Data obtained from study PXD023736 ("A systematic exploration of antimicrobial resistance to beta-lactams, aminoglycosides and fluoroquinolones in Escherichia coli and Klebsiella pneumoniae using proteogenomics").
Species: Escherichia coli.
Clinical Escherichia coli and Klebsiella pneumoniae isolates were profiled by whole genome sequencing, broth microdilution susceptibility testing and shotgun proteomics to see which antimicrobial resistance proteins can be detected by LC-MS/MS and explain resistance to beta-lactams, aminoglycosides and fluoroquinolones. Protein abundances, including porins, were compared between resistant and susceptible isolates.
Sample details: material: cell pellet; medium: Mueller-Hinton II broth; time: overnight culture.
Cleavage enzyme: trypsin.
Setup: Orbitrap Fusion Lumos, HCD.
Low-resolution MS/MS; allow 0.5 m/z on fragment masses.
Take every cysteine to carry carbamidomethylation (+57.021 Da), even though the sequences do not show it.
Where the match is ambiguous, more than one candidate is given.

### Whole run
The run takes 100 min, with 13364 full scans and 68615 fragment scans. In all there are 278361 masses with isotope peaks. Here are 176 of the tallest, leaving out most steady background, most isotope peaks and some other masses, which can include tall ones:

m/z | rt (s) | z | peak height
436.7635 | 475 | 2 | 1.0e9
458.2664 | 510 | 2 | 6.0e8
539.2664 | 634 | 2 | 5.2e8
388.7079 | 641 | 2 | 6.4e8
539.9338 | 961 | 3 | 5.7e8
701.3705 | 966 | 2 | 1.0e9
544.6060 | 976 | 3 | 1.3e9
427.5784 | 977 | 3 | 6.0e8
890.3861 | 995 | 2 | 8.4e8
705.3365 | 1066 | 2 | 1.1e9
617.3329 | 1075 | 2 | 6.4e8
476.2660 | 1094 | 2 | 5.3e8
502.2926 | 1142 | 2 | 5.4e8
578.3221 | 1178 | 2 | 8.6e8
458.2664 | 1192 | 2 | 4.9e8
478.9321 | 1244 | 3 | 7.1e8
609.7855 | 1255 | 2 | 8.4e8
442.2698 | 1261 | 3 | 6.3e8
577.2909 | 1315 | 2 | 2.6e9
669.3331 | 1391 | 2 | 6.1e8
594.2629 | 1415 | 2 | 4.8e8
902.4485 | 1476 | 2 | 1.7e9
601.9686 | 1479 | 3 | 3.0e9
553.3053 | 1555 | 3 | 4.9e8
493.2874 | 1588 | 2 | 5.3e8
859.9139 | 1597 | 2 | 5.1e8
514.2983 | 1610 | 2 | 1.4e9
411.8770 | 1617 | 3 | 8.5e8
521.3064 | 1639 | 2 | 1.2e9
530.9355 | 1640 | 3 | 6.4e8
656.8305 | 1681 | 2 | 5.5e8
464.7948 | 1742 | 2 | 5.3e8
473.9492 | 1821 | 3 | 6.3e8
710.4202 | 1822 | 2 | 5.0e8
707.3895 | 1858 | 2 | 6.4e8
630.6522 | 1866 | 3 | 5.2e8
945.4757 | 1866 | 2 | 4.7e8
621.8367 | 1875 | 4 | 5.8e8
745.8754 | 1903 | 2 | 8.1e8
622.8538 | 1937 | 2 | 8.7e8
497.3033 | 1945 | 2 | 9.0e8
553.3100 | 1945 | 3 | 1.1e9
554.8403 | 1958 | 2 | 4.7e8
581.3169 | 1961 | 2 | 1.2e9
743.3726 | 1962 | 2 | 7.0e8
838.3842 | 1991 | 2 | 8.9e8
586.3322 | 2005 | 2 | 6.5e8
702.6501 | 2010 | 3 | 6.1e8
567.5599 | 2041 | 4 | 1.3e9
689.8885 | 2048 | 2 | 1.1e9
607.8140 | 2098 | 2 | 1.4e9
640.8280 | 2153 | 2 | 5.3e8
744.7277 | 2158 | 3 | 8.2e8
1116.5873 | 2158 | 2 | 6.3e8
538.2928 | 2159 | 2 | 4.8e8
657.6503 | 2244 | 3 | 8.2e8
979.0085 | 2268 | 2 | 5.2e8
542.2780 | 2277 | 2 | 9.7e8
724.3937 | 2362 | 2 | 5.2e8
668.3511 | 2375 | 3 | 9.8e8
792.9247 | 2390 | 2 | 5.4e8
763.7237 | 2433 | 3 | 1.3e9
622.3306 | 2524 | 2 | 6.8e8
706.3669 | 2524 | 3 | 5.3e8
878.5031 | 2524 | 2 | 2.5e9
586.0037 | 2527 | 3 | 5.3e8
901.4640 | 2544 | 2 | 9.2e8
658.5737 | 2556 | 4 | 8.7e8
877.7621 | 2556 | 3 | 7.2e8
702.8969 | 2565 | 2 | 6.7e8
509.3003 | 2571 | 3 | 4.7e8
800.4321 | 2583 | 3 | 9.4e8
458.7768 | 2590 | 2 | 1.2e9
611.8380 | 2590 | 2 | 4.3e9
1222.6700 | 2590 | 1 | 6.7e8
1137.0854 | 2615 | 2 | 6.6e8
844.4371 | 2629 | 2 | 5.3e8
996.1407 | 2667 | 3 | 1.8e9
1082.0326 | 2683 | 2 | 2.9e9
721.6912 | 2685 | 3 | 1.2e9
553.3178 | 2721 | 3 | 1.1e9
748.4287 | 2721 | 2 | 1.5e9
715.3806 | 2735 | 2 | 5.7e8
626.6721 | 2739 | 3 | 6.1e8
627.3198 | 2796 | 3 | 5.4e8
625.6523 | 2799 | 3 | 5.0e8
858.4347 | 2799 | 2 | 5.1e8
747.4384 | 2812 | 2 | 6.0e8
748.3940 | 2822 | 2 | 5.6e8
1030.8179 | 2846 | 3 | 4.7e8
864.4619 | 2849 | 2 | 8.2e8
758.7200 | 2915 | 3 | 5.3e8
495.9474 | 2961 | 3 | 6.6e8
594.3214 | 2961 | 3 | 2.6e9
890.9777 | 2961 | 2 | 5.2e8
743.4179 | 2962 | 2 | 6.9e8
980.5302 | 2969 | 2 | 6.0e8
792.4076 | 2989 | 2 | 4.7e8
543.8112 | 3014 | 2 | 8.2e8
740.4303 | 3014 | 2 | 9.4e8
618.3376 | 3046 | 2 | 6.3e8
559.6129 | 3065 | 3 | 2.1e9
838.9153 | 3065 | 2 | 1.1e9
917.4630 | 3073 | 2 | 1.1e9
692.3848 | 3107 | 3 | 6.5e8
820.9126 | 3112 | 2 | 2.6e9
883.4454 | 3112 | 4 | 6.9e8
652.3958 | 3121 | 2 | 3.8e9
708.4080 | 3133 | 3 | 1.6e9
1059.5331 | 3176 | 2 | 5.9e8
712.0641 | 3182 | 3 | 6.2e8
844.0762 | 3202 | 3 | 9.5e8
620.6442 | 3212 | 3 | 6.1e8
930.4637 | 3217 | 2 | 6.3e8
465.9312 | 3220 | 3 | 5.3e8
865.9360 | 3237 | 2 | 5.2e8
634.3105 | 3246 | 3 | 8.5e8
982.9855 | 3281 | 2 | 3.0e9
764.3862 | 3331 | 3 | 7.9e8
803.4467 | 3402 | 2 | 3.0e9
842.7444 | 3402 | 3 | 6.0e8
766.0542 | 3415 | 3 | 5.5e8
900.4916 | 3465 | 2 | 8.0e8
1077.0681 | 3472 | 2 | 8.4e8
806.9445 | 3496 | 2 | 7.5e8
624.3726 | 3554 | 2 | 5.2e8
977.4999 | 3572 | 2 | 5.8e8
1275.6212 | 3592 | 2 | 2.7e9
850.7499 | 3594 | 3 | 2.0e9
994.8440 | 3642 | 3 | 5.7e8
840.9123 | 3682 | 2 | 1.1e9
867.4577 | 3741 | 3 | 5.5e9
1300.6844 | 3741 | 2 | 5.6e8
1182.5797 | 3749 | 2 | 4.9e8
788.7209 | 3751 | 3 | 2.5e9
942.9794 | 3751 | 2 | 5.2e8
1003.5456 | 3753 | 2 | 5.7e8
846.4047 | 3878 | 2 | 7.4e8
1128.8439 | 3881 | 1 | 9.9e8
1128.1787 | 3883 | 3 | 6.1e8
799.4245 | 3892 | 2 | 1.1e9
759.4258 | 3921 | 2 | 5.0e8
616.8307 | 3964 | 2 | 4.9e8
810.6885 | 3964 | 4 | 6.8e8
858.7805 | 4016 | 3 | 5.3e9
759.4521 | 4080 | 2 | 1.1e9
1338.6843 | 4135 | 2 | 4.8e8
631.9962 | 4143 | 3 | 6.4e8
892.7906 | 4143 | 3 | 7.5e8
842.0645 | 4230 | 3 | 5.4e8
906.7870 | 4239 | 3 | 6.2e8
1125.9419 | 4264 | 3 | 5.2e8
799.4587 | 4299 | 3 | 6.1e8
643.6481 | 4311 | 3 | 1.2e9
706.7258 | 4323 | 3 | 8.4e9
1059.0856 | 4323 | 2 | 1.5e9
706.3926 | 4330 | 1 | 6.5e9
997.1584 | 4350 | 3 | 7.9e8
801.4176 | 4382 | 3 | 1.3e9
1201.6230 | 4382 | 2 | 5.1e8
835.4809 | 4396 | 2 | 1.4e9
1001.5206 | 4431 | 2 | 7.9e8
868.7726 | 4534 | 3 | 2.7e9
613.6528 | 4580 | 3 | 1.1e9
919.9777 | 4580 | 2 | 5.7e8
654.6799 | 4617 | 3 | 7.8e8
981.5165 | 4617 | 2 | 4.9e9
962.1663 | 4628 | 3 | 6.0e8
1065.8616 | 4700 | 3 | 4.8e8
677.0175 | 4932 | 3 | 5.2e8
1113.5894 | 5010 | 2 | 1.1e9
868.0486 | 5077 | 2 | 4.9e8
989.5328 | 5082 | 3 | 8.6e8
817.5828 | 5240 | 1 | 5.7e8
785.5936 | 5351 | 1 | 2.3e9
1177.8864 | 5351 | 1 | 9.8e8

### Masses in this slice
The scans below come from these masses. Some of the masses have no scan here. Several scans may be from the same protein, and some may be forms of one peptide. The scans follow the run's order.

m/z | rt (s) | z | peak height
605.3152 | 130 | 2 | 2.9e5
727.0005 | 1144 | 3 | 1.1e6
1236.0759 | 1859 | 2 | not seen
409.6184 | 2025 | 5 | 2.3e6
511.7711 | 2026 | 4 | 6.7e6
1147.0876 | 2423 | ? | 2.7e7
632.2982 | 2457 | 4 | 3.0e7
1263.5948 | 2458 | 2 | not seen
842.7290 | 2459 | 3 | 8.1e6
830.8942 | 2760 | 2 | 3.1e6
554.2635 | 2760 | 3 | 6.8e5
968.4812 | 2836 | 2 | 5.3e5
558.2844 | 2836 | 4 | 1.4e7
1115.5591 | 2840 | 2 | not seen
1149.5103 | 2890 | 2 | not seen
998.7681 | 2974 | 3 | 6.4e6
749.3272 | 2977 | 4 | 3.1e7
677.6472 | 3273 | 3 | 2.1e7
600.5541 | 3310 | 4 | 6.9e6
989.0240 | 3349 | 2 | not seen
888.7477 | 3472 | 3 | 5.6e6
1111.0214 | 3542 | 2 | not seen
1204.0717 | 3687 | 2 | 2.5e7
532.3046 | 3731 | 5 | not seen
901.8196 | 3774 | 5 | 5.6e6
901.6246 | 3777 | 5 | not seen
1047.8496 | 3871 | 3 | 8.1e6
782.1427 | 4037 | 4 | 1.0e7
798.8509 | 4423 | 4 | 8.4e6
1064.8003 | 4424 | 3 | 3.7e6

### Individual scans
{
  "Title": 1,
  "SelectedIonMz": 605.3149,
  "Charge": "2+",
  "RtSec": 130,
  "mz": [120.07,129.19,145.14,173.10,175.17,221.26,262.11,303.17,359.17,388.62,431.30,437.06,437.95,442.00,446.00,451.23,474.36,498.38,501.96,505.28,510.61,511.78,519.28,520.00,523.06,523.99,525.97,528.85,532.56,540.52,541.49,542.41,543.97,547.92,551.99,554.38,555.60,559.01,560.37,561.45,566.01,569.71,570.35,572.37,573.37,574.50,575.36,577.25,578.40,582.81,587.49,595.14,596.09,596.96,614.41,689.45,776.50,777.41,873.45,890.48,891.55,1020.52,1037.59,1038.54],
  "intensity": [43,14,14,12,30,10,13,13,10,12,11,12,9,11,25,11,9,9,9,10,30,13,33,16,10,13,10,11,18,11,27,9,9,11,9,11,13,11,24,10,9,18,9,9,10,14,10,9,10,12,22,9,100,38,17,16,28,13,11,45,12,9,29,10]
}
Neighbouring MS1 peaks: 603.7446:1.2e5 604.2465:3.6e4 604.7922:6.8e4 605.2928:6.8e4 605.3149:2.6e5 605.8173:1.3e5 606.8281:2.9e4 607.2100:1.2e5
Candidate: ATFNSEEKKR [very high, 99%]
Matched peaks: [(175.17, "y(1)+"), (303.17, "y(2)+"), (431.30, "y(3)+"), (560.37, "y(4)+"), (689.45, "y(5)+"), (776.50, "y(6)+"), (890.48, "y(7)+"), (1037.59, "y(8)+"), (519.28, "y(8)++"), (173.10, "b(2)+"), (873.45, "y(7)-NH3+"), (1020.52, "y(8)-NH3+"), (145.14, "a(2)+"), (596.09, "precursor-H2O++"), (120.07, "imm(F)"), (561.45, "y(4)+ isotope"), (777.41, "y(6)+ isotope"), (891.55, "y(7)+ isotope"), (1038.54, "y(8)+ isotope")]

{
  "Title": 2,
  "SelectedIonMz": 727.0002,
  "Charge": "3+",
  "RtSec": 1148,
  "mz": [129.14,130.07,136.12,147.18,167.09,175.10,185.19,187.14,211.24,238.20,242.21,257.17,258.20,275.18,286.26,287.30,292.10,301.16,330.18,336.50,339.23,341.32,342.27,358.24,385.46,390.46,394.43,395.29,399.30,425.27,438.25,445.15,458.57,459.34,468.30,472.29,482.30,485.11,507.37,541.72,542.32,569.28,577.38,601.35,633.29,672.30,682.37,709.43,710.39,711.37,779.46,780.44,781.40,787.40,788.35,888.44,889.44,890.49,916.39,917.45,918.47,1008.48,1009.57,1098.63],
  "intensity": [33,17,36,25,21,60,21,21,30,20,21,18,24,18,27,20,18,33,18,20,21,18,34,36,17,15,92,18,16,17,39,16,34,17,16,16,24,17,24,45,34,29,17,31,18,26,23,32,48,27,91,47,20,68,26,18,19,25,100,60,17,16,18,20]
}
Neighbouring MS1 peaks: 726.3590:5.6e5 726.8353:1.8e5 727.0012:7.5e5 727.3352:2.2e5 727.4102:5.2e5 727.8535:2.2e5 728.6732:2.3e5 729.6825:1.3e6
Candidate: [Delta:H(2)C(2)]-HGHNEADEPSATQPLMYQK [high, 85%]
Matched peaks: [(147.18, "y(1)+"), (275.18, "y(2)+"), (438.25, "y(3)+"), (569.28, "y(4)+"), (682.37, "y(5)+"), (779.46, "y(6)+"), (390.46, "y(6)++"), (358.24, "b(3)+"), (472.29, "b(4)+"), (601.35, "b(5)+"), (301.16, "b(5)++"), (672.30, "b(6)+"), (787.40, "b(7)+"), (394.43, "b(7)++"), (916.39, "b(8)+"), (507.37, "b(9)++"), (129.14, "y(1)-H2O+"), (257.17, "y(2)-H2O+"), (258.20, "y(2)-NH3+"), (890.49, "y(7)-NH3+"), (541.72, "b(10)-H2O++"), (577.38, "b(11)-H2O++"), (330.18, "a(3)+"), (888.44, "a(8)+"), (1008.48, "y(8)+ or y(18)++"), (136.12, "imm(Y)"), (780.44, "y(6)+ isotope"), (788.35, "b(7)+ isotope"), (917.45, "b(8)+ isotope")]

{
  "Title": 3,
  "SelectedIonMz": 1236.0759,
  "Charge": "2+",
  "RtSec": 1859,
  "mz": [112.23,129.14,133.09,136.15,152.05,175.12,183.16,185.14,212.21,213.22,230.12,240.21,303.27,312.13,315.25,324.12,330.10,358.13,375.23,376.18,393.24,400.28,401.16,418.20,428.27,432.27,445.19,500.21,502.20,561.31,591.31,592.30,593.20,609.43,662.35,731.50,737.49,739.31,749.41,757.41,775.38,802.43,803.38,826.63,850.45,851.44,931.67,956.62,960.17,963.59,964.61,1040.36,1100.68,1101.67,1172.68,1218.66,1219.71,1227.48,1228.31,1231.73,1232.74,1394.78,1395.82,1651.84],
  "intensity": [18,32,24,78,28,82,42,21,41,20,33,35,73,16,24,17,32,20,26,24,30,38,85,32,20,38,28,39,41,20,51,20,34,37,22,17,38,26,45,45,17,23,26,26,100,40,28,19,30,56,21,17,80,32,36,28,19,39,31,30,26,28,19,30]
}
Candidate: QTYCGPIGAEYMHITSTEEKR [very high, 99%]
Matched peaks: [(175.12, "y(1)+"), (303.27, "y(2)+"), (432.27, "y(3)+"), (561.31, "y(4)+"), (662.35, "y(5)+"), (749.41, "y(6)+"), (850.45, "y(7)+"), (963.59, "y(8)+"), (1100.68, "y(9)+"), (1231.73, "y(10)+"), (1394.78, "y(11)+"), (1651.84, "y(14)+"), (826.63, "y(14)++"), (931.67, "y(16)++"), (960.17, "y(17)++"), (1040.36, "y(18)++"), (230.12, "b(2)+"), (393.24, "b(3)+"), (212.21, "b(2)-H2O+"), (375.23, "b(3)-H2O+"), (593.20, "b(5)-NH3+"), (802.43, "b(7)-H2O+"), (803.38, "b(7)-NH3+"), (1227.48, "precursor-H2O++"), (136.15, "imm(Y)"), (851.44, "y(7)+ isotope"), (964.61, "y(8)+ isotope"), (1101.67, "y(9)+ isotope"), (1232.74, "y(10)+ isotope"), (1395.82, "y(11)+ isotope")]

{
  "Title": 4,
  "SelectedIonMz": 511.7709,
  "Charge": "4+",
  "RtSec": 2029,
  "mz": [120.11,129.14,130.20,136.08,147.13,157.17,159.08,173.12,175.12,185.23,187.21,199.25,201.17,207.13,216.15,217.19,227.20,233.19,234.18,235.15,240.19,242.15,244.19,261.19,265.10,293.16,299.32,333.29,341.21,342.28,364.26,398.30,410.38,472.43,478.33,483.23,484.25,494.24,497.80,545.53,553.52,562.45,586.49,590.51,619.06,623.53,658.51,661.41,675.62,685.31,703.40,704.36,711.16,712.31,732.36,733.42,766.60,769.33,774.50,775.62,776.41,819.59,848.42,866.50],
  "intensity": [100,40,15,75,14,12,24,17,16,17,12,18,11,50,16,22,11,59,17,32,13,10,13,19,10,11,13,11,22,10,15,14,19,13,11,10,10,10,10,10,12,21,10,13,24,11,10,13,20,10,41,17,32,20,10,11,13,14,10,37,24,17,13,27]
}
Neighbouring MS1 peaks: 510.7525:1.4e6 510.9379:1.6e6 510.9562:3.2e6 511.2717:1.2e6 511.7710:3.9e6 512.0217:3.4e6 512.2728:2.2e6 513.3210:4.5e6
Candidate: FLAYEALLEKYPQHHGK [very high, 99%]
Matched peaks: [(147.13, "y(1)+"), (341.21, "y(3)+"), (478.33, "y(4)+"), (703.40, "y(6)+"), (866.50, "y(7)+"), (497.80, "y(8)++"), (562.45, "y(9)++"), (619.06, "y(10)++"), (675.62, "y(11)++"), (711.16, "y(12)++"), (775.62, "y(13)++"), (261.19, "b(2)+"), (129.14, "y(1)-H2O+"), (233.19, "a(2)+"), (120.11, "imm(F)"), (136.08, "imm(Y)"), (704.36, "y(6)+ isotope")]

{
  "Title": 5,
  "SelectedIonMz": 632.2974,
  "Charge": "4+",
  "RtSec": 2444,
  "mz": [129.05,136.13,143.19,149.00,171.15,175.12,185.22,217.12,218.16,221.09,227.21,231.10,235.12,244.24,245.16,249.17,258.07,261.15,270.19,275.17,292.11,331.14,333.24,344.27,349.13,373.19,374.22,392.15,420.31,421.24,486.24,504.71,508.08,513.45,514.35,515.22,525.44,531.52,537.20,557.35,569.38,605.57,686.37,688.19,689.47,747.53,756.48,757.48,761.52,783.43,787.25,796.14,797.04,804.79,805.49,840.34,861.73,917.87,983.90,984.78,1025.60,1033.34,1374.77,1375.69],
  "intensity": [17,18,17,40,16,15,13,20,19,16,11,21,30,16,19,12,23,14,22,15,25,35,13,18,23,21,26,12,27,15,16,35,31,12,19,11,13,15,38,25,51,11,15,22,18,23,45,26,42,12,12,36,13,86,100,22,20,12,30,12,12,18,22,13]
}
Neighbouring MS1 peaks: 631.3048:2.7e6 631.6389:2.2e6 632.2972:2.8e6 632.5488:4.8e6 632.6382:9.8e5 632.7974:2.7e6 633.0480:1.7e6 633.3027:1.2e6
Candidate: MCGLVMLLPHGYEGQGPEHSSAR [very high, 99%]
Matched peaks: [(175.12, "y(1)+"), (333.24, "y(3)+"), (420.31, "y(4)+"), (557.35, "y(5)+"), (686.37, "y(6)+"), (783.43, "y(7)+"), (840.34, "y(8)+"), (1025.60, "y(10)+"), (513.45, "y(10)++"), (1374.77, "y(13)+"), (688.19, "y(13)++"), (756.48, "y(14)++"), (504.71, "y(14)+++"), (804.79, "y(15)++"), (537.20, "y(15)+++"), (861.73, "y(16)++"), (917.87, "y(17)++"), (983.90, "y(18)++"), (1033.34, "y(19)++"), (292.11, "b(2)+"), (349.13, "b(3)+"), (805.49, "b(7)+"), (605.57, "b(11)++"), (747.53, "y(14)-H2O++"), (796.14, "y(15)-H2O++"), (331.14, "b(3)-H2O+"), (136.13, "imm(Y)"), (1375.69, "y(13)+ isotope")]

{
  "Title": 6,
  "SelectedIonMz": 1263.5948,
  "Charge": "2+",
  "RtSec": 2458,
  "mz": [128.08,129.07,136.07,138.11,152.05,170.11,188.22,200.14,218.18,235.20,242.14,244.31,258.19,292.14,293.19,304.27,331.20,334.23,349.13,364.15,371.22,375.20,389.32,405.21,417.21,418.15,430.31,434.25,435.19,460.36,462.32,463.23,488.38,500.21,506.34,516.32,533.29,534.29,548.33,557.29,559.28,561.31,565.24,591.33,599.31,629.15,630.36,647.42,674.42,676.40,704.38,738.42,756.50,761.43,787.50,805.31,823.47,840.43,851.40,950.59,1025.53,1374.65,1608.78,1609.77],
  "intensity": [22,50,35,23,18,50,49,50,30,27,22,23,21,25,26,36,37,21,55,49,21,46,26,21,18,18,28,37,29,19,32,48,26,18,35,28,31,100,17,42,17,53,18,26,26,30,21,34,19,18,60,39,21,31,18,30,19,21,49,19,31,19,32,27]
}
The same neutral mass as scan 5, at another charge and at about the same time. Shared peaks include that scan's b(2)+, b(3)+, y(5)+, y(8)+, y(10)+, y(13)+ and y(14)++.
Candidate: MCGLVMLLPHGYEGQGPEHSSAR [very high, 99%]
Matched peaks: [(557.29, "y(5)+"), (840.43, "y(8)+"), (1025.53, "y(10)+"), (1374.65, "y(13)+"), (756.50, "y(14)++"), (1608.78, "y(15)+"), (292.14, "b(2)+"), (349.13, "b(3)+"), (462.32, "b(4)+"), (561.31, "b(5)+"), (823.47, "y(8)-NH3+"), (950.59, "y(9)-H2O+"), (331.20, "b(3)-H2O+"), (674.42, "b(6)-H2O+"), (787.50, "b(7)-H2O+"), (434.25, "a(4)+"), (533.29, "a(5)+"), (805.31, "b(7)+ or y(15)++"), (136.07, "imm(Y)"), (1609.77, "y(15)+ isotope")]

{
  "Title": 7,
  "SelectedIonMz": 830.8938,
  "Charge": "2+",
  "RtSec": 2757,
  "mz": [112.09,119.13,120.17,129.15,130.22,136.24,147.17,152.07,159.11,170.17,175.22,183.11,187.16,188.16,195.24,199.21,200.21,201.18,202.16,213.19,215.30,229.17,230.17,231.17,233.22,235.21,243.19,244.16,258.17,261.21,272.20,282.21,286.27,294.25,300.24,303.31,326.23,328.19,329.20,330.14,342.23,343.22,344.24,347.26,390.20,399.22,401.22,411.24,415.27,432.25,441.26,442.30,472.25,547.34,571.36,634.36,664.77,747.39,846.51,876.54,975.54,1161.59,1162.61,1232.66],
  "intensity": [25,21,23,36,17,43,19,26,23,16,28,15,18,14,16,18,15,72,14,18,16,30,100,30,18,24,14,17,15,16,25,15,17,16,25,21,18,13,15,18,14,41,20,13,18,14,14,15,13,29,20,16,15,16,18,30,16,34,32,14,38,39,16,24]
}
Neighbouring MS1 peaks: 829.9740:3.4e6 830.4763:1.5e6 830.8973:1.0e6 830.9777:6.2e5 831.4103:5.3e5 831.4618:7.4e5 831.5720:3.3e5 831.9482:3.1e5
Candidate: EVAEAWEVLSDEQR [very high, 99%]
Matched peaks: [(175.22, "y(1)+"), (303.31, "y(2)+"), (432.25, "y(3)+"), (547.34, "y(4)+"), (634.36, "y(5)+"), (747.39, "y(6)+"), (846.51, "y(7)+"), (975.54, "y(8)+"), (1161.59, "y(9)+"), (1232.66, "y(10)+"), (229.17, "b(2)+"), (300.24, "b(3)+"), (415.27, "y(3)-NH3+"), (282.21, "b(3)-H2O+"), (411.24, "b(4)-H2O+"), (201.18, "a(2)+"), (272.20, "a(3)+"), (401.22, "a(4)+"), (472.25, "a(5)+"), (159.11, "imm(W)"), (1162.61, "y(9)+ isotope")]

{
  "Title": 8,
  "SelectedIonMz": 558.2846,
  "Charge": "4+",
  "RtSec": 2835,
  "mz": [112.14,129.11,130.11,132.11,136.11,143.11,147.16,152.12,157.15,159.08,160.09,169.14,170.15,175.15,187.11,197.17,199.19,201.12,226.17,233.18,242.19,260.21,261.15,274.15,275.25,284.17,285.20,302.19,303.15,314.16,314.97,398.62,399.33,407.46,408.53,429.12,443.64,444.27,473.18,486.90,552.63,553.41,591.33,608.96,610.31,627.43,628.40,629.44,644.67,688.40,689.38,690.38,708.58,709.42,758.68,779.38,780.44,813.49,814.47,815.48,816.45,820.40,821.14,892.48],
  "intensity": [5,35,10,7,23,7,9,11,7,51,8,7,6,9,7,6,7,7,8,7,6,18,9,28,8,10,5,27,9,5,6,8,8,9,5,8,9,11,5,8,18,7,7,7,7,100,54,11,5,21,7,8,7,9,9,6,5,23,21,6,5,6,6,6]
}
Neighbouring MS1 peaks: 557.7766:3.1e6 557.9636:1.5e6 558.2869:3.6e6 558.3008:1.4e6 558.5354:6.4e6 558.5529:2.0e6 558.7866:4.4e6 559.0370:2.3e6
Candidate: MELKDYYAIMGVKPTDDLK [very high, 99%]
Matched peaks: [(147.16, "y(1)+"), (260.21, "y(2)+"), (591.33, "y(5)+"), (688.40, "y(6)+"), (486.90, "y(9)++"), (552.63, "y(10)++"), (608.96, "y(11)++"), (644.67, "y(12)++"), (820.40, "b(14)++"), (129.11, "y(1)-H2O+"), (242.19, "y(2)-H2O+"), (233.18, "a(2)+"), (136.11, "imm(Y)"), (689.38, "y(6)+ isotope")]

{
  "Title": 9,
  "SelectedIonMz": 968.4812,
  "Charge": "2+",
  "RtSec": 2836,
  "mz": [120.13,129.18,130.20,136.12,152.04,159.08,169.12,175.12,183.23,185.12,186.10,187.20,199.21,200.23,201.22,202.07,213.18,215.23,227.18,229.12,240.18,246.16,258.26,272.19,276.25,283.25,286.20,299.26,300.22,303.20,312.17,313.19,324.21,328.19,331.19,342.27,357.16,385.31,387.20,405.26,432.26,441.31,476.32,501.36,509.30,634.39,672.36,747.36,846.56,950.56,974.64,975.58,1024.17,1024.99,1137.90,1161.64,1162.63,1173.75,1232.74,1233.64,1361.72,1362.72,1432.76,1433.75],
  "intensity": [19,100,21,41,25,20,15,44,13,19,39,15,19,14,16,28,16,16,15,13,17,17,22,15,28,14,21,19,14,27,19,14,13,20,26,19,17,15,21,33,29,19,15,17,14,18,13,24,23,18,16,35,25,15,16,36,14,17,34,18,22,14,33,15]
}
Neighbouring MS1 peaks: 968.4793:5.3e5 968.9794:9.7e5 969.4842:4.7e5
Relative to scan 7, this peptide measures about 275.17 Da heavier. Recurring here: that scan's y(2)+, y(3)+, y(5)+, y(6)+, y(7)+, y(8)+, y(9)+ and y(10)+.
Candidate: FKEVAEAWEVLSDEQR [very high, 98%]
Matched peaks: [(175.12, "y(1)+"), (303.20, "y(2)+"), (432.26, "y(3)+"), (634.39, "y(5)+"), (747.36, "y(6)+"), (846.56, "y(7)+"), (975.58, "y(8)+"), (1161.64, "y(9)+"), (1232.74, "y(10)+"), (1361.72, "y(11)+"), (1432.76, "y(12)+"), (276.25, "b(2)+"), (405.26, "b(3)+"), (286.20, "y(2)-NH3+"), (258.26, "b(2)-H2O+"), (387.20, "b(3)-H2O+"), (476.32, "a(4)+"), (159.08, "imm(W)"), (1162.63, "y(9)+ isotope"), (1233.64, "y(10)+ isotope"), (1362.72, "y(11)+ isotope"), (1433.75, "y(12)+ isotope")]

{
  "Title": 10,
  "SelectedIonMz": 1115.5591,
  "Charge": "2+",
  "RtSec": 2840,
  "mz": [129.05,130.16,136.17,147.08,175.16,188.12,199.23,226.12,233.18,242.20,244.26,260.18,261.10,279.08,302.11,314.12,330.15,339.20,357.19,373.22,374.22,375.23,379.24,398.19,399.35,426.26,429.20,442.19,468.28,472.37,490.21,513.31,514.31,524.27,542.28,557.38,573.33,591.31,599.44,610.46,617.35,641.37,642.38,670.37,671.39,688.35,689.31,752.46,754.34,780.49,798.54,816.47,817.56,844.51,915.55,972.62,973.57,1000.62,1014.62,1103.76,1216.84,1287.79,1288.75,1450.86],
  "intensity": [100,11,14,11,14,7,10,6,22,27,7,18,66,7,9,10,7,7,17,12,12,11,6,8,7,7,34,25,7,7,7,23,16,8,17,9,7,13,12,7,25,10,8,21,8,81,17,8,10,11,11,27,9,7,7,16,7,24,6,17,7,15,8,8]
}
Same neutral mass as scan 8, at another charge and at about the same time. Recurring here: that scan's y(1)+, y(2)+, y(5)+ and y(6)+.
Candidate: MELKDYYAIMGVKPTDDLK [very high, 99%]
Matched peaks: [(147.08, "y(1)+"), (260.18, "y(2)+"), (375.23, "y(3)+"), (490.21, "y(4)+"), (591.31, "y(5)+"), (688.35, "y(6)+"), (816.47, "y(7)+"), (915.55, "y(8)+"), (972.62, "y(9)+"), (1103.76, "y(10)+"), (1216.84, "y(11)+"), (1287.79, "y(12)+"), (1450.86, "y(13)+"), (261.10, "b(2)+"), (374.22, "b(3)+"), (617.35, "b(5)+"), (780.49, "b(6)+"), (1014.62, "b(8)+"), (129.05, "y(1)-H2O+"), (242.20, "y(2)-H2O+"), (472.37, "y(4)-H2O+"), (573.33, "y(5)-H2O+"), (670.37, "y(6)-H2O+"), (599.44, "b(5)-H2O+"), (233.18, "a(2)+"), (752.46, "a(6)+"), (357.19, "y(3)-H2O+ or b(3)-NH3+"), (798.54, "y(7)-H2O+ or y(14)-H2O++"), (136.17, "imm(Y)"), (689.31, "y(6)+ isotope"), (817.56, "y(7)+ isotope"), (973.57, "y(9)+ isotope"), (1288.75, "y(12)+ isotope")]

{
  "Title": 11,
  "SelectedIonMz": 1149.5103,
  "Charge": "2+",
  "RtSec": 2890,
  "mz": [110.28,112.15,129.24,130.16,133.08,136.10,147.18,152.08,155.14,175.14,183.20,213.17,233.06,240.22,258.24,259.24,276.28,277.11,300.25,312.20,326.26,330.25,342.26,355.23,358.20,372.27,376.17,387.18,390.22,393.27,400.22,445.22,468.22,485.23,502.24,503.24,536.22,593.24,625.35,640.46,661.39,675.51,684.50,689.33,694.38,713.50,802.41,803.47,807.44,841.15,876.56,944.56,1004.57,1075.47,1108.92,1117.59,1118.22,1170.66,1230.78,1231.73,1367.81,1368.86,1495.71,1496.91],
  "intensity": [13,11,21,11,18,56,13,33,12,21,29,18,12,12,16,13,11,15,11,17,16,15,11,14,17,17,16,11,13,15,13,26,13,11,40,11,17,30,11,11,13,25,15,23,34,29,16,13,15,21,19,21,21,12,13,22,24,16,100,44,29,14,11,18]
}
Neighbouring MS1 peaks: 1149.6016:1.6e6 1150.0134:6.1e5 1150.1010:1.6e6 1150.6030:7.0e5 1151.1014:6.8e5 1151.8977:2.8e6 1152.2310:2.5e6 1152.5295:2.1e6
Candidate: [Gln->pyro-Glu]-QTYCGPIGAEYMHITSTEEK [very high, 99%]
Matched peaks: [(147.18, "y(1)+"), (276.28, "y(2)+"), (694.38, "y(6)+"), (807.44, "y(7)+"), (944.56, "y(8)+"), (1075.47, "y(9)+"), (1367.81, "y(11)+"), (684.50, "y(11)++"), (1495.71, "y(13)+"), (112.15, "b(1)+"), (213.17, "b(2)+"), (376.17, "b(3)+"), (536.22, "b(4)+"), (129.24, "y(1)-H2O+"), (258.24, "y(2)-H2O+"), (358.20, "b(3)-H2O+"), (593.24, "b(5)+ or y(5)+"), (110.28, "imm(H)"), (136.10, "imm(Y)"), (1368.86, "y(11)+ isotope")]

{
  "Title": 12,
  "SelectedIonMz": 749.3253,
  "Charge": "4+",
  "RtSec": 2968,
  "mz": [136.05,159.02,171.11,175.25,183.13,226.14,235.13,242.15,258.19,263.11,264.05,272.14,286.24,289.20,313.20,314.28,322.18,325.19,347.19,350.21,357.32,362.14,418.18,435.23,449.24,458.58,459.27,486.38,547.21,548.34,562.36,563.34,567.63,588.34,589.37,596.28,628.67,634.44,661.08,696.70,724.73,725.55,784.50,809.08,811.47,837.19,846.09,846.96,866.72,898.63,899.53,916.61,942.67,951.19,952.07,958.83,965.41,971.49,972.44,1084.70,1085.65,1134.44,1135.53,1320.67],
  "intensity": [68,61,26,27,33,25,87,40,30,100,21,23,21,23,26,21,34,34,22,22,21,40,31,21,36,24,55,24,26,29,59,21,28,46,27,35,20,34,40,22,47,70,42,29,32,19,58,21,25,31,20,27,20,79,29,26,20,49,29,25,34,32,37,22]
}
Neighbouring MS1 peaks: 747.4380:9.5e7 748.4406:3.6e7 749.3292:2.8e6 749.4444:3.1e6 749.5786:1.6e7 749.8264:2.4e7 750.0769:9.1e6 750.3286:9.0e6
Candidate: DFVWCQEEPLNQGAWYCSQHHFR [very high, 99%]
Matched peaks: [(175.25, "y(1)+"), (322.18, "y(2)+"), (459.27, "y(3)+"), (596.28, "y(4)+"), (811.47, "y(6)+"), (971.49, "y(7)+"), (486.38, "y(7)++"), (1134.44, "y(8)+"), (1320.67, "y(9)+"), (724.73, "y(11)++"), (846.09, "y(13)++"), (951.19, "y(15)++"), (634.44, "y(15)+++"), (263.11, "b(2)+"), (362.14, "b(3)+"), (548.34, "b(4)+"), (965.41, "b(7)+"), (235.13, "a(2)+"), (136.05, "imm(Y)"), (159.02, "imm(W)"), (972.44, "y(7)+ isotope")]

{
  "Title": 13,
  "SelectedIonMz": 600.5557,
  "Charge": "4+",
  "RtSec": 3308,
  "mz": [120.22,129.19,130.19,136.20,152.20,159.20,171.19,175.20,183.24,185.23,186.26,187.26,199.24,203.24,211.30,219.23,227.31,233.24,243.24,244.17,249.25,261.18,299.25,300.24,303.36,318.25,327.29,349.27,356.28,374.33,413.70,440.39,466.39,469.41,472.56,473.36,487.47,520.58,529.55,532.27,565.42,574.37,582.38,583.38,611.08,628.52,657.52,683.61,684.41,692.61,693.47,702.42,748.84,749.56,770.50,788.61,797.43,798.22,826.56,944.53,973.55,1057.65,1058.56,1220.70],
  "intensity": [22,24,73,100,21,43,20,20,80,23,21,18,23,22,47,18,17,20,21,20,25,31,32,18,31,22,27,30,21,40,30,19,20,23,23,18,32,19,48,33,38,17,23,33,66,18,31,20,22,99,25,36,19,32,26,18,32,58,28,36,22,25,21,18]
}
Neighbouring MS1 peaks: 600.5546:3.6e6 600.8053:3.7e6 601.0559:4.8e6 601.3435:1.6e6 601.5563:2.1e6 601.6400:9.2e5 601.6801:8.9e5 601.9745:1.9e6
Candidate: YGQLGWTPLYYLNQHFDRK [very high, 99%]
Matched peaks: [(303.36, "y(2)+"), (152.20, "y(2)++"), (565.42, "y(4)+"), (702.42, "y(5)+"), (944.53, "y(7)+"), (1057.65, "y(8)+"), (529.55, "y(8)++"), (1220.70, "y(9)+"), (611.08, "y(9)++"), (692.61, "y(10)++"), (748.84, "y(11)++"), (797.43, "y(12)++"), (532.27, "y(12)+++"), (349.27, "b(3)+"), (175.20, "b(3)++"), (129.19, "y(1)-H2O+"), (130.19, "y(1)-NH3+"), (683.61, "y(10)-H2O++"), (203.24, "b(2)-H2O+"), (684.41, "y(5)-H2O+ or y(16)+++"), (788.61, "y(12)-H2O++ or b(7)-H2O+"), (120.22, "imm(F)"), (136.20, "imm(Y)"), (159.20, "imm(W)"), (1058.56, "y(8)+ isotope")]

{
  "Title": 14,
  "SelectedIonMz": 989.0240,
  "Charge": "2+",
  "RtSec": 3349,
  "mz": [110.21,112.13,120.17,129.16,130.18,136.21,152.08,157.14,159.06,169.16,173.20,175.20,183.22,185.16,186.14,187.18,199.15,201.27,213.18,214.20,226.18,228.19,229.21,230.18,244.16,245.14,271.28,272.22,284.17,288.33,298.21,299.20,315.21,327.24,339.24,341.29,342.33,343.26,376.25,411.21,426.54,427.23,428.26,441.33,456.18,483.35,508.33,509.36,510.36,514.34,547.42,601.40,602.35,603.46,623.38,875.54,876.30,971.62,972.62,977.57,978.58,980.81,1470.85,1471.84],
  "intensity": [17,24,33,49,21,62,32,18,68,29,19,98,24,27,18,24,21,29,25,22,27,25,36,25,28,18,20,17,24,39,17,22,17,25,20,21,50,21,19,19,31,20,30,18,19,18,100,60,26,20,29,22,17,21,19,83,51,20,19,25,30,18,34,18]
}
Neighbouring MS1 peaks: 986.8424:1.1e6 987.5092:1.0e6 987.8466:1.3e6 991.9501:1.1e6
Candidate: LDLVQFQRPAWDGYLR [very high, 99%]
Matched peaks: [(175.20, "y(1)+"), (288.33, "y(2)+"), (508.33, "y(4)+"), (623.38, "y(5)+"), (977.57, "y(8)+"), (229.21, "b(2)+"), (342.33, "b(3)+"), (441.33, "b(4)+"), (157.14, "y(1)-H2O+"), (271.28, "y(2)-NH3+"), (201.27, "a(2)+"), (120.17, "imm(F)"), (136.21, "imm(Y)"), (159.06, "imm(W)")]

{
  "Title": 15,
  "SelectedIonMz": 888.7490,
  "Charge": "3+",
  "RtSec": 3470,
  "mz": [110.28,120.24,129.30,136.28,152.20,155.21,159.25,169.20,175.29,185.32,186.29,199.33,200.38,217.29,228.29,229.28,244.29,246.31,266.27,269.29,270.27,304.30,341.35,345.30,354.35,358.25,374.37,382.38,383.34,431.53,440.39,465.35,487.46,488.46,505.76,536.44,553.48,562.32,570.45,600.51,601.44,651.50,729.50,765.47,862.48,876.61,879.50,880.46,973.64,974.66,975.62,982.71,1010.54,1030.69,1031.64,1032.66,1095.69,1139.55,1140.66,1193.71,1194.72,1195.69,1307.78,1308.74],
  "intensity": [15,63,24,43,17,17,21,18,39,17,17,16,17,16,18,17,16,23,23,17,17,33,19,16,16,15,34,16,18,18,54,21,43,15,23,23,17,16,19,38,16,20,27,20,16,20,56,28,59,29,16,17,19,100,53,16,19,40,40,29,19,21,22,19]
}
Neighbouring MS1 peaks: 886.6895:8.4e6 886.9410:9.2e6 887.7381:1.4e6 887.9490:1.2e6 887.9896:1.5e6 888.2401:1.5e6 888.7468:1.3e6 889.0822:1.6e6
Candidate: HQQAADNNMEFANYGPFELLQAR [very high, 99%]
Matched peaks: [(175.29, "y(1)+"), (246.31, "y(2)+"), (374.37, "y(3)+"), (487.46, "y(4)+"), (244.29, "y(4)++"), (600.51, "y(5)+"), (729.50, "y(6)+"), (876.61, "y(7)+"), (973.64, "y(8)+"), (1030.69, "y(9)+"), (1193.71, "y(10)+"), (1307.78, "y(11)+"), (266.27, "b(2)+"), (465.35, "b(4)+"), (536.44, "b(5)+"), (651.50, "b(6)+"), (765.47, "b(7)+"), (383.34, "b(7)++"), (879.50, "b(8)+"), (440.39, "b(8)++"), (1010.54, "b(9)+"), (505.76, "b(9)++"), (1139.55, "b(10)+"), (570.45, "b(10)++"), (228.29, "y(2)-H2O+"), (862.48, "b(8)-NH3+"), (110.28, "imm(H)"), (120.24, "imm(F)"), (136.28, "imm(Y)"), (488.46, "y(4)+ isotope"), (601.44, "y(5)+ isotope"), (880.46, "b(8)+ isotope"), (974.66, "y(8)+ isotope"), (1031.64, "y(9)+ isotope"), (1194.72, "y(10)+ isotope"), (1308.74, "y(11)+ isotope")]

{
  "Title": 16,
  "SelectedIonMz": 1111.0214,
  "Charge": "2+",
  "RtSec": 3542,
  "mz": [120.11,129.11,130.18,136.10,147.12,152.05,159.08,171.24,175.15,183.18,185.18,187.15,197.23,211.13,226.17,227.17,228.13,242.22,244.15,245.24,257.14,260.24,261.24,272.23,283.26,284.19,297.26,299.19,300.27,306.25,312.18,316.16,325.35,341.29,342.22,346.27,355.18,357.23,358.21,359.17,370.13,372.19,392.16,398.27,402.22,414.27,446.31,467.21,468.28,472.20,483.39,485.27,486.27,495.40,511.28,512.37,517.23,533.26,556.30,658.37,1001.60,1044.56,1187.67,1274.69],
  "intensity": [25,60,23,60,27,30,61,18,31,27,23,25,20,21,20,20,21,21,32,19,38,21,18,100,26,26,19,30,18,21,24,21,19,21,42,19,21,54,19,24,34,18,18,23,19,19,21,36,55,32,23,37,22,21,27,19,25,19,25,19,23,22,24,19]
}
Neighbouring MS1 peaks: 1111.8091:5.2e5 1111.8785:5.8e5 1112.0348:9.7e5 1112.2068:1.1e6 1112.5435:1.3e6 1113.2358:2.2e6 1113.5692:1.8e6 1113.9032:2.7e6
Candidate: AAGGLWFGWSGETGNEDQPLK with an M+1 precursor [very high, 99%]
Matched peaks: [(147.12, "y(1)+"), (260.24, "y(2)+"), (357.23, "y(3)+"), (485.27, "y(4)+"), (1001.60, "y(9)+"), (1187.67, "y(11)+"), (1274.69, "y(12)+"), (257.14, "b(4)+"), (370.13, "b(5)+"), (556.30, "b(6)+"), (129.11, "y(1)-H2O+"), (242.22, "y(2)-H2O+"), (467.21, "y(4)-H2O+"), (468.28, "y(4)-NH3+"), (342.22, "a(5)+"), (120.11, "imm(F)"), (159.08, "imm(W)"), (358.21, "y(3)+ isotope")]

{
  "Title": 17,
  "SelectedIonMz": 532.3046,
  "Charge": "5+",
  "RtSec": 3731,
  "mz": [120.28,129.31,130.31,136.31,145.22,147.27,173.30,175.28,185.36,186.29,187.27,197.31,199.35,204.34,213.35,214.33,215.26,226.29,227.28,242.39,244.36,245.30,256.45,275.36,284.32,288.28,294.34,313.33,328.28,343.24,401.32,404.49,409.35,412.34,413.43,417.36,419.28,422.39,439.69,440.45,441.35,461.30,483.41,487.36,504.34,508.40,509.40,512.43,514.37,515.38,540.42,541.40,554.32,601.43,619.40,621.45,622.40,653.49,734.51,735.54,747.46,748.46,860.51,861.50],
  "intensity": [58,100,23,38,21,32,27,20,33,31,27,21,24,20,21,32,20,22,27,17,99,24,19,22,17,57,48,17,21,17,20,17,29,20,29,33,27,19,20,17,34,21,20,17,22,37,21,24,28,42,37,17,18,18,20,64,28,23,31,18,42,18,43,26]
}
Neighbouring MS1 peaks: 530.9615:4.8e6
Candidate: GRLNVLVNVLGKKPQDLFDEFAGK [high, 90%]
Matched peaks: [(147.27, "y(1)+"), (204.34, "y(2)+"), (275.36, "y(3)+"), (422.39, "y(4)+"), (508.40, "y(13)+++"), (214.33, "b(2)+"), (441.35, "b(4)+"), (540.42, "b(5)+"), (653.49, "b(6)+"), (483.41, "b(9)++"), (120.28, "imm(F)"), (541.40, "b(5)+ isotope")]

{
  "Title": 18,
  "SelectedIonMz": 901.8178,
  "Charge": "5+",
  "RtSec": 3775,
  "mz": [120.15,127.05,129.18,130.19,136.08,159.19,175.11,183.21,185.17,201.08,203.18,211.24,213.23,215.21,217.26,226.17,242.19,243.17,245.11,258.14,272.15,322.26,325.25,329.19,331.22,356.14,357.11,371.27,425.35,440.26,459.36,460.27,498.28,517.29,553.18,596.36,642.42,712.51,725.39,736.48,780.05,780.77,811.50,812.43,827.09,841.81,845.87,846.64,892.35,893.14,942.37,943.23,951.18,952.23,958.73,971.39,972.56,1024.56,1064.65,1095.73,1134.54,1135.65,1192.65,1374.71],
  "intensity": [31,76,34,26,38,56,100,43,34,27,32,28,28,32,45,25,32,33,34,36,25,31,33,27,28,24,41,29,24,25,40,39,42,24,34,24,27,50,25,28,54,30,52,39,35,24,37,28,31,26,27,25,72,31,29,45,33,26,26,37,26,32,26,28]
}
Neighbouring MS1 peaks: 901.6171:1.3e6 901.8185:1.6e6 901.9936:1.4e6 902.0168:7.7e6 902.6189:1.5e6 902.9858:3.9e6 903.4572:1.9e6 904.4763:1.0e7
Candidate: AMQEVLQQFAHVKDFVWCQEEPLNQGAWYCSQHHFR with an M+1 precursor [moderate, 75%]
Matched peaks: [(322.26, "y(2)+"), (459.36, "y(3)+"), (596.36, "y(4)+"), (811.50, "y(6)+"), (971.39, "y(7)+"), (1134.54, "y(8)+"), (951.18, "y(15)++"), (203.18, "b(2)+"), (331.22, "b(3)+"), (642.42, "b(11)++"), (1374.71, "y(10)-NH3+"), (185.17, "b(2)-H2O+"), (175.11, "y(1)+ or a(2)+"), (120.15, "imm(F)"), (136.08, "imm(Y)"), (159.19, "imm(W)"), (972.56, "y(7)+ isotope")]

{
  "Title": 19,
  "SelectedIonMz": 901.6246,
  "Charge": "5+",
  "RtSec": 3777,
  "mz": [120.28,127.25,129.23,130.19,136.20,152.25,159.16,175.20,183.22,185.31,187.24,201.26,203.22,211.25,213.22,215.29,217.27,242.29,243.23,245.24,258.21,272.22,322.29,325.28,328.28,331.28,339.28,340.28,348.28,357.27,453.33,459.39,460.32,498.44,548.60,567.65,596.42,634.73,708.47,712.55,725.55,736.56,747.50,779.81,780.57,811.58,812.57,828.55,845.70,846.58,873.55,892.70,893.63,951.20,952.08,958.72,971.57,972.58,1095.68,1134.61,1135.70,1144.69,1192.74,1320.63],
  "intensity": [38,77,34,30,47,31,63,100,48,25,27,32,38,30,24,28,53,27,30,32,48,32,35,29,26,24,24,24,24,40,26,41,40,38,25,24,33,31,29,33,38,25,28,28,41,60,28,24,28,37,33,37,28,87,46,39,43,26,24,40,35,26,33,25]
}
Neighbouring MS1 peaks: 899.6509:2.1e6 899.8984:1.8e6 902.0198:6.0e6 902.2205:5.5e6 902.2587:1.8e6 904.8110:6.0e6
Compared with scan 12, the neutral mass is about 1509.81 Da heavier. Recurring here: that scan's y(2)+, y(3)+, y(4)+, y(6)+, y(7)+, y(8)+, y(9)+ and y(15)++.
Candidate: AMQEVLQQFAHVKDFVWCQEEPLNQGAWYCSQHHFR [high, 90%]
Matched peaks: [(175.20, "y(1)+"), (322.29, "y(2)+"), (459.39, "y(3)+"), (596.42, "y(4)+"), (811.58, "y(6)+"), (971.57, "y(7)+"), (1134.61, "y(8)+"), (1320.63, "y(9)+"), (951.20, "y(15)++"), (203.22, "b(2)+"), (331.28, "b(3)+"), (120.28, "imm(F)"), (136.20, "imm(Y)"), (159.16, "imm(W)"), (812.57, "y(6)+ isotope"), (972.58, "y(7)+ isotope"), (1135.70, "y(8)+ isotope")]

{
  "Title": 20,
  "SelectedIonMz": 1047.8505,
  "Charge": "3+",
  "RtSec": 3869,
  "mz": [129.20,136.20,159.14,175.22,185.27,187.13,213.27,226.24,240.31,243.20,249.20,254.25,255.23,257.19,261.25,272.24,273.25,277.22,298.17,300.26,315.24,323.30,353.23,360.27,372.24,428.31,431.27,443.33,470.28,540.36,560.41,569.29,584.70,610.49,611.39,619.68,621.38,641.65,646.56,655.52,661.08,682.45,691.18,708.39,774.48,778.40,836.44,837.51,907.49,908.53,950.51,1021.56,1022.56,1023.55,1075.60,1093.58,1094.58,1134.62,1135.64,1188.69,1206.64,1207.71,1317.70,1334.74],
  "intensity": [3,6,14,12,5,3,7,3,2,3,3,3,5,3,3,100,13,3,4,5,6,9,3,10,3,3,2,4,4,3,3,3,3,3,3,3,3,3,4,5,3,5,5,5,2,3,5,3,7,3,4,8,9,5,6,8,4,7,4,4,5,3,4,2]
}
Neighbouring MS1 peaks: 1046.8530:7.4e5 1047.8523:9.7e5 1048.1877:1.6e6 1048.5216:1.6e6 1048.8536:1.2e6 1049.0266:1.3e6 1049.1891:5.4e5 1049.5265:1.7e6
Candidate: IVM[Oxidation]PPKPDENTAALWQQLADAQSSFDPR [very high, 99%]
Matched peaks: [(175.22, "y(1)+"), (272.24, "y(2)+"), (621.38, "y(5)+"), (708.39, "y(6)+"), (836.44, "y(7)+"), (907.49, "y(8)+"), (1022.56, "y(9)+"), (1093.58, "y(10)+"), (1206.64, "y(11)+"), (1334.74, "y(12)+"), (213.27, "b(2)+"), (360.27, "b(3)+"), (682.45, "b(6)+"), (655.52, "b(12)++"), (254.25, "y(2)-H2O+"), (255.23, "y(2)-NH3+"), (1075.60, "y(10)-H2O+"), (1188.69, "y(11)-H2O+"), (1317.70, "y(12)-NH3+"), (185.27, "a(2)+"), (159.14, "imm(W)"), (837.51, "y(7)+ isotope"), (908.53, "y(8)+ isotope"), (1094.58, "y(10)+ isotope"), (1207.71, "y(11)+ isotope")]

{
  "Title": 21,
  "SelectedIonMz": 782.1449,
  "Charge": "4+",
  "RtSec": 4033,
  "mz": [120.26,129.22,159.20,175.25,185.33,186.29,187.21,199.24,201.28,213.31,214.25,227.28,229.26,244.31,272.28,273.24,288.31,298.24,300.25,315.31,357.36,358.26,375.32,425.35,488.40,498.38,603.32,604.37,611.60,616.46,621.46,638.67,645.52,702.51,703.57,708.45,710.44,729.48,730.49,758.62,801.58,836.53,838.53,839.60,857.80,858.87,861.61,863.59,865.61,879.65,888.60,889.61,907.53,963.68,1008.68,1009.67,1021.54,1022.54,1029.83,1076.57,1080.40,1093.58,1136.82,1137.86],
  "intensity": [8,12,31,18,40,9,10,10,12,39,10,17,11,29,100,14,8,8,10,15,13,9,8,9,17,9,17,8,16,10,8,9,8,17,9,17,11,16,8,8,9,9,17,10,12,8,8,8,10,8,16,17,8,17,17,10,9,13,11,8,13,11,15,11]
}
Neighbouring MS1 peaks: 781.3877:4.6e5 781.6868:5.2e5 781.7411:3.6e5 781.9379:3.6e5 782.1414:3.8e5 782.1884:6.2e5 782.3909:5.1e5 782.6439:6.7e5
Against scan 20, this peptide measures about 15.98 Da lighter. Shared peaks include that scan's y(1)+, y(2)+, y(5)+, y(6)+, y(7)+, y(8)+, y(9)+ and y(10)+.
Candidate: IVMPPKPDENTAALWQQLADAQSSFDPR [high, 90%]
Matched peaks: [(175.25, "y(1)+"), (272.28, "y(2)+"), (621.46, "y(5)+"), (708.45, "y(6)+"), (836.53, "y(7)+"), (907.53, "y(8)+"), (1022.54, "y(9)+"), (1093.58, "y(10)+"), (213.31, "b(2)+"), (1076.57, "y(10)-NH3+"), (1136.82, "b(21)-H2O++"), (185.33, "a(2)+"), (120.26, "imm(F)"), (159.20, "imm(W)")]

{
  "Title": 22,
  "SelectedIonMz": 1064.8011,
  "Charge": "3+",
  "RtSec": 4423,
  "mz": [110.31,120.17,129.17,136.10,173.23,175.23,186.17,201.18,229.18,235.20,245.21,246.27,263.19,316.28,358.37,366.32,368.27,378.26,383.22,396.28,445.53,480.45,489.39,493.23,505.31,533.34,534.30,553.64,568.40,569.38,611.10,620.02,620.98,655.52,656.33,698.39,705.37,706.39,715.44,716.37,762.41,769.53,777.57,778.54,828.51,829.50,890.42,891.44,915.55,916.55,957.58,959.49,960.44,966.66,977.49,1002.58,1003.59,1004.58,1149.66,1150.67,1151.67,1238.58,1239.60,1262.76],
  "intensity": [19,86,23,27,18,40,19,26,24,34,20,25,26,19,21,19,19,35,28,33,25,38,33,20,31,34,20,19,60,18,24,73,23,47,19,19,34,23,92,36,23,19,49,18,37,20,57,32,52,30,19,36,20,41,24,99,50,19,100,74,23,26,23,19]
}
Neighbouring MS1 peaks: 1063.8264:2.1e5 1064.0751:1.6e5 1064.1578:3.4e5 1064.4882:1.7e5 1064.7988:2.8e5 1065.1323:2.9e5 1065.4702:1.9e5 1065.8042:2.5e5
Candidate: [Gln->pyro-Glu]-QFHHGDGQSFNAEDFDDIFSSIFGQHAR [very high, 99%]
Matched peaks: [(175.23, "y(1)+"), (246.27, "y(2)+"), (383.22, "y(3)+"), (568.40, "y(5)+"), (715.44, "y(6)+"), (358.37, "y(6)++"), (828.51, "y(7)+"), (915.55, "y(8)+"), (1002.58, "y(9)+"), (1149.66, "y(10)+"), (1262.76, "y(11)+"), (396.28, "b(3)+"), (533.34, "b(4)+"), (705.37, "b(6)+"), (762.41, "b(7)+"), (890.42, "b(8)+"), (977.49, "b(9)+"), (489.39, "b(9)++"), (1238.58, "b(11)+"), (620.02, "b(11)++"), (655.52, "b(12)++"), (777.57, "b(14)++"), (229.18, "y(2)-NH3+"), (366.32, "y(3)-NH3+"), (698.39, "y(6)-NH3+"), (378.26, "b(3)-H2O+"), (959.49, "b(9)-H2O+"), (368.27, "a(3)+"), (120.17, "imm(F)"), (569.38, "y(5)+ isotope"), (716.37, "y(6)+ isotope"), (829.50, "y(7)+ isotope"), (891.44, "b(8)+ isotope"), (916.55, "y(8)+ isotope"), (1003.59, "y(9)+ isotope"), (1150.67, "y(10)+ isotope")]

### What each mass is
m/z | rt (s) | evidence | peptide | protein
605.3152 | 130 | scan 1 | ATFNSEEKKR | sucA
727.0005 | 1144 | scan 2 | [Delta:H(2)C(2)]-HGHNEADEPSATQPLMYQK | sucA
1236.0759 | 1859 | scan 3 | QTYCGPIGAEYMHITSTEEKR | sucA
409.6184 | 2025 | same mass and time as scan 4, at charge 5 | FLAYEALLEKYPQHHGK | otsA
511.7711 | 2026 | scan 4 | FLAYEALLEKYPQHHGK | otsA
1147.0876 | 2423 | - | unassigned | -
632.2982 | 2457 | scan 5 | MCGLVMLLPHGYEGQGPEHSSAR | sucA
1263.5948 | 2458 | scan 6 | MCGLVMLLPHGYEGQGPEHSSAR | sucA
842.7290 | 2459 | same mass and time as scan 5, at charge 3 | MCGLVMLLPHGYEGQGPEHSSAR | sucA
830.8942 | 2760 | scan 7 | EVAEAWEVLSDEQR | cbpA
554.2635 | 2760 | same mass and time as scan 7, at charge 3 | EVAEAWEVLSDEQR | cbpA
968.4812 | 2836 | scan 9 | FKEVAEAWEVLSDEQR | cbpA
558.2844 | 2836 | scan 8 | MELKDYYAIMGVKPTDDLK | cbpA
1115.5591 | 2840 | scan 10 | MELKDYYAIMGVKPTDDLK | cbpA
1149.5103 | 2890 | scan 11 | [Gln->pyro-Glu]-QTYCGPIGAEYMHITSTEEK | sucA
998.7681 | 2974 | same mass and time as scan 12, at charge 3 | DFVWCQEEPLNQGAWYCSQHHFR | sucA
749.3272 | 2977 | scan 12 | DFVWCQEEPLNQGAWYCSQHHFR | sucA
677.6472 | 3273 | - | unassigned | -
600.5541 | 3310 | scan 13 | YGQLGWTPLYYLNQHFDRK | otsA
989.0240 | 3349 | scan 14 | LDLVQFQRPAWDGYLR | otsA
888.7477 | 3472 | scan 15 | HQQAADNNMEFANYGPFELLQAR | exuR
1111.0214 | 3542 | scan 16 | AAGGLWFGWSGETGNEDQPLK with an M+1 precursor | otsA
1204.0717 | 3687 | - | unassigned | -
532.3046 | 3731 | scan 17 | GRLNVLVNVLGKKPQDLFDEFAGK | sucA
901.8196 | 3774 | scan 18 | AMQEVLQQFAHVKDFVWCQEEPLNQGAWYCSQHHFR with an M+1 precursor (uncertain) | sucA, if the peptide is right
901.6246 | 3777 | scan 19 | AMQEVLQQFAHVKDFVWCQEEPLNQGAWYCSQHHFR | sucA
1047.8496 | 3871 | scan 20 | IVM[Oxidation]PPKPDENTAALWQQLADAQSSFDPR | cbpA
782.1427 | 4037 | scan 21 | IVMPPKPDENTAALWQQLADAQSSFDPR | cbpA
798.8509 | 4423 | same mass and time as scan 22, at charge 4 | [Gln->pyro-Glu]-QFHHGDGQSFNAEDFDDIFSSIFGQHAR | cbpA
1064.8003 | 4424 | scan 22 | [Gln->pyro-Glu]-QFHHGDGQSFNAEDFDDIFSSIFGQHAR | cbpA

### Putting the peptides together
- Scans 1, 2, 3, 5, 6, 11, 12, 17 and 19: 8 peptides of 2-oxoglutarate dehydrogenase E1 component (sucA, P0AFG5). These scans cover residues 162-182, 193-202, 262-285, 458-476, 711-733 and 855-890 of its 933 residues. Scan 18 may belong here too.
- Scans 4, 13, 14 and 16: 4 peptides of Trehalose-6-phosphate synthase (otsA, Q8XCE7). These scans cover residues 34-54, 93-108, 274-290 and 325-343 of its 474 residues.
- Scans 7, 8, 9, 10, 20, 21 and 22: 5 peptides of Curved DNA-binding protein (cbpA, P36659). These scans cover residues 1-19, 46-61, 80-107 and 273-300 of its 306 residues.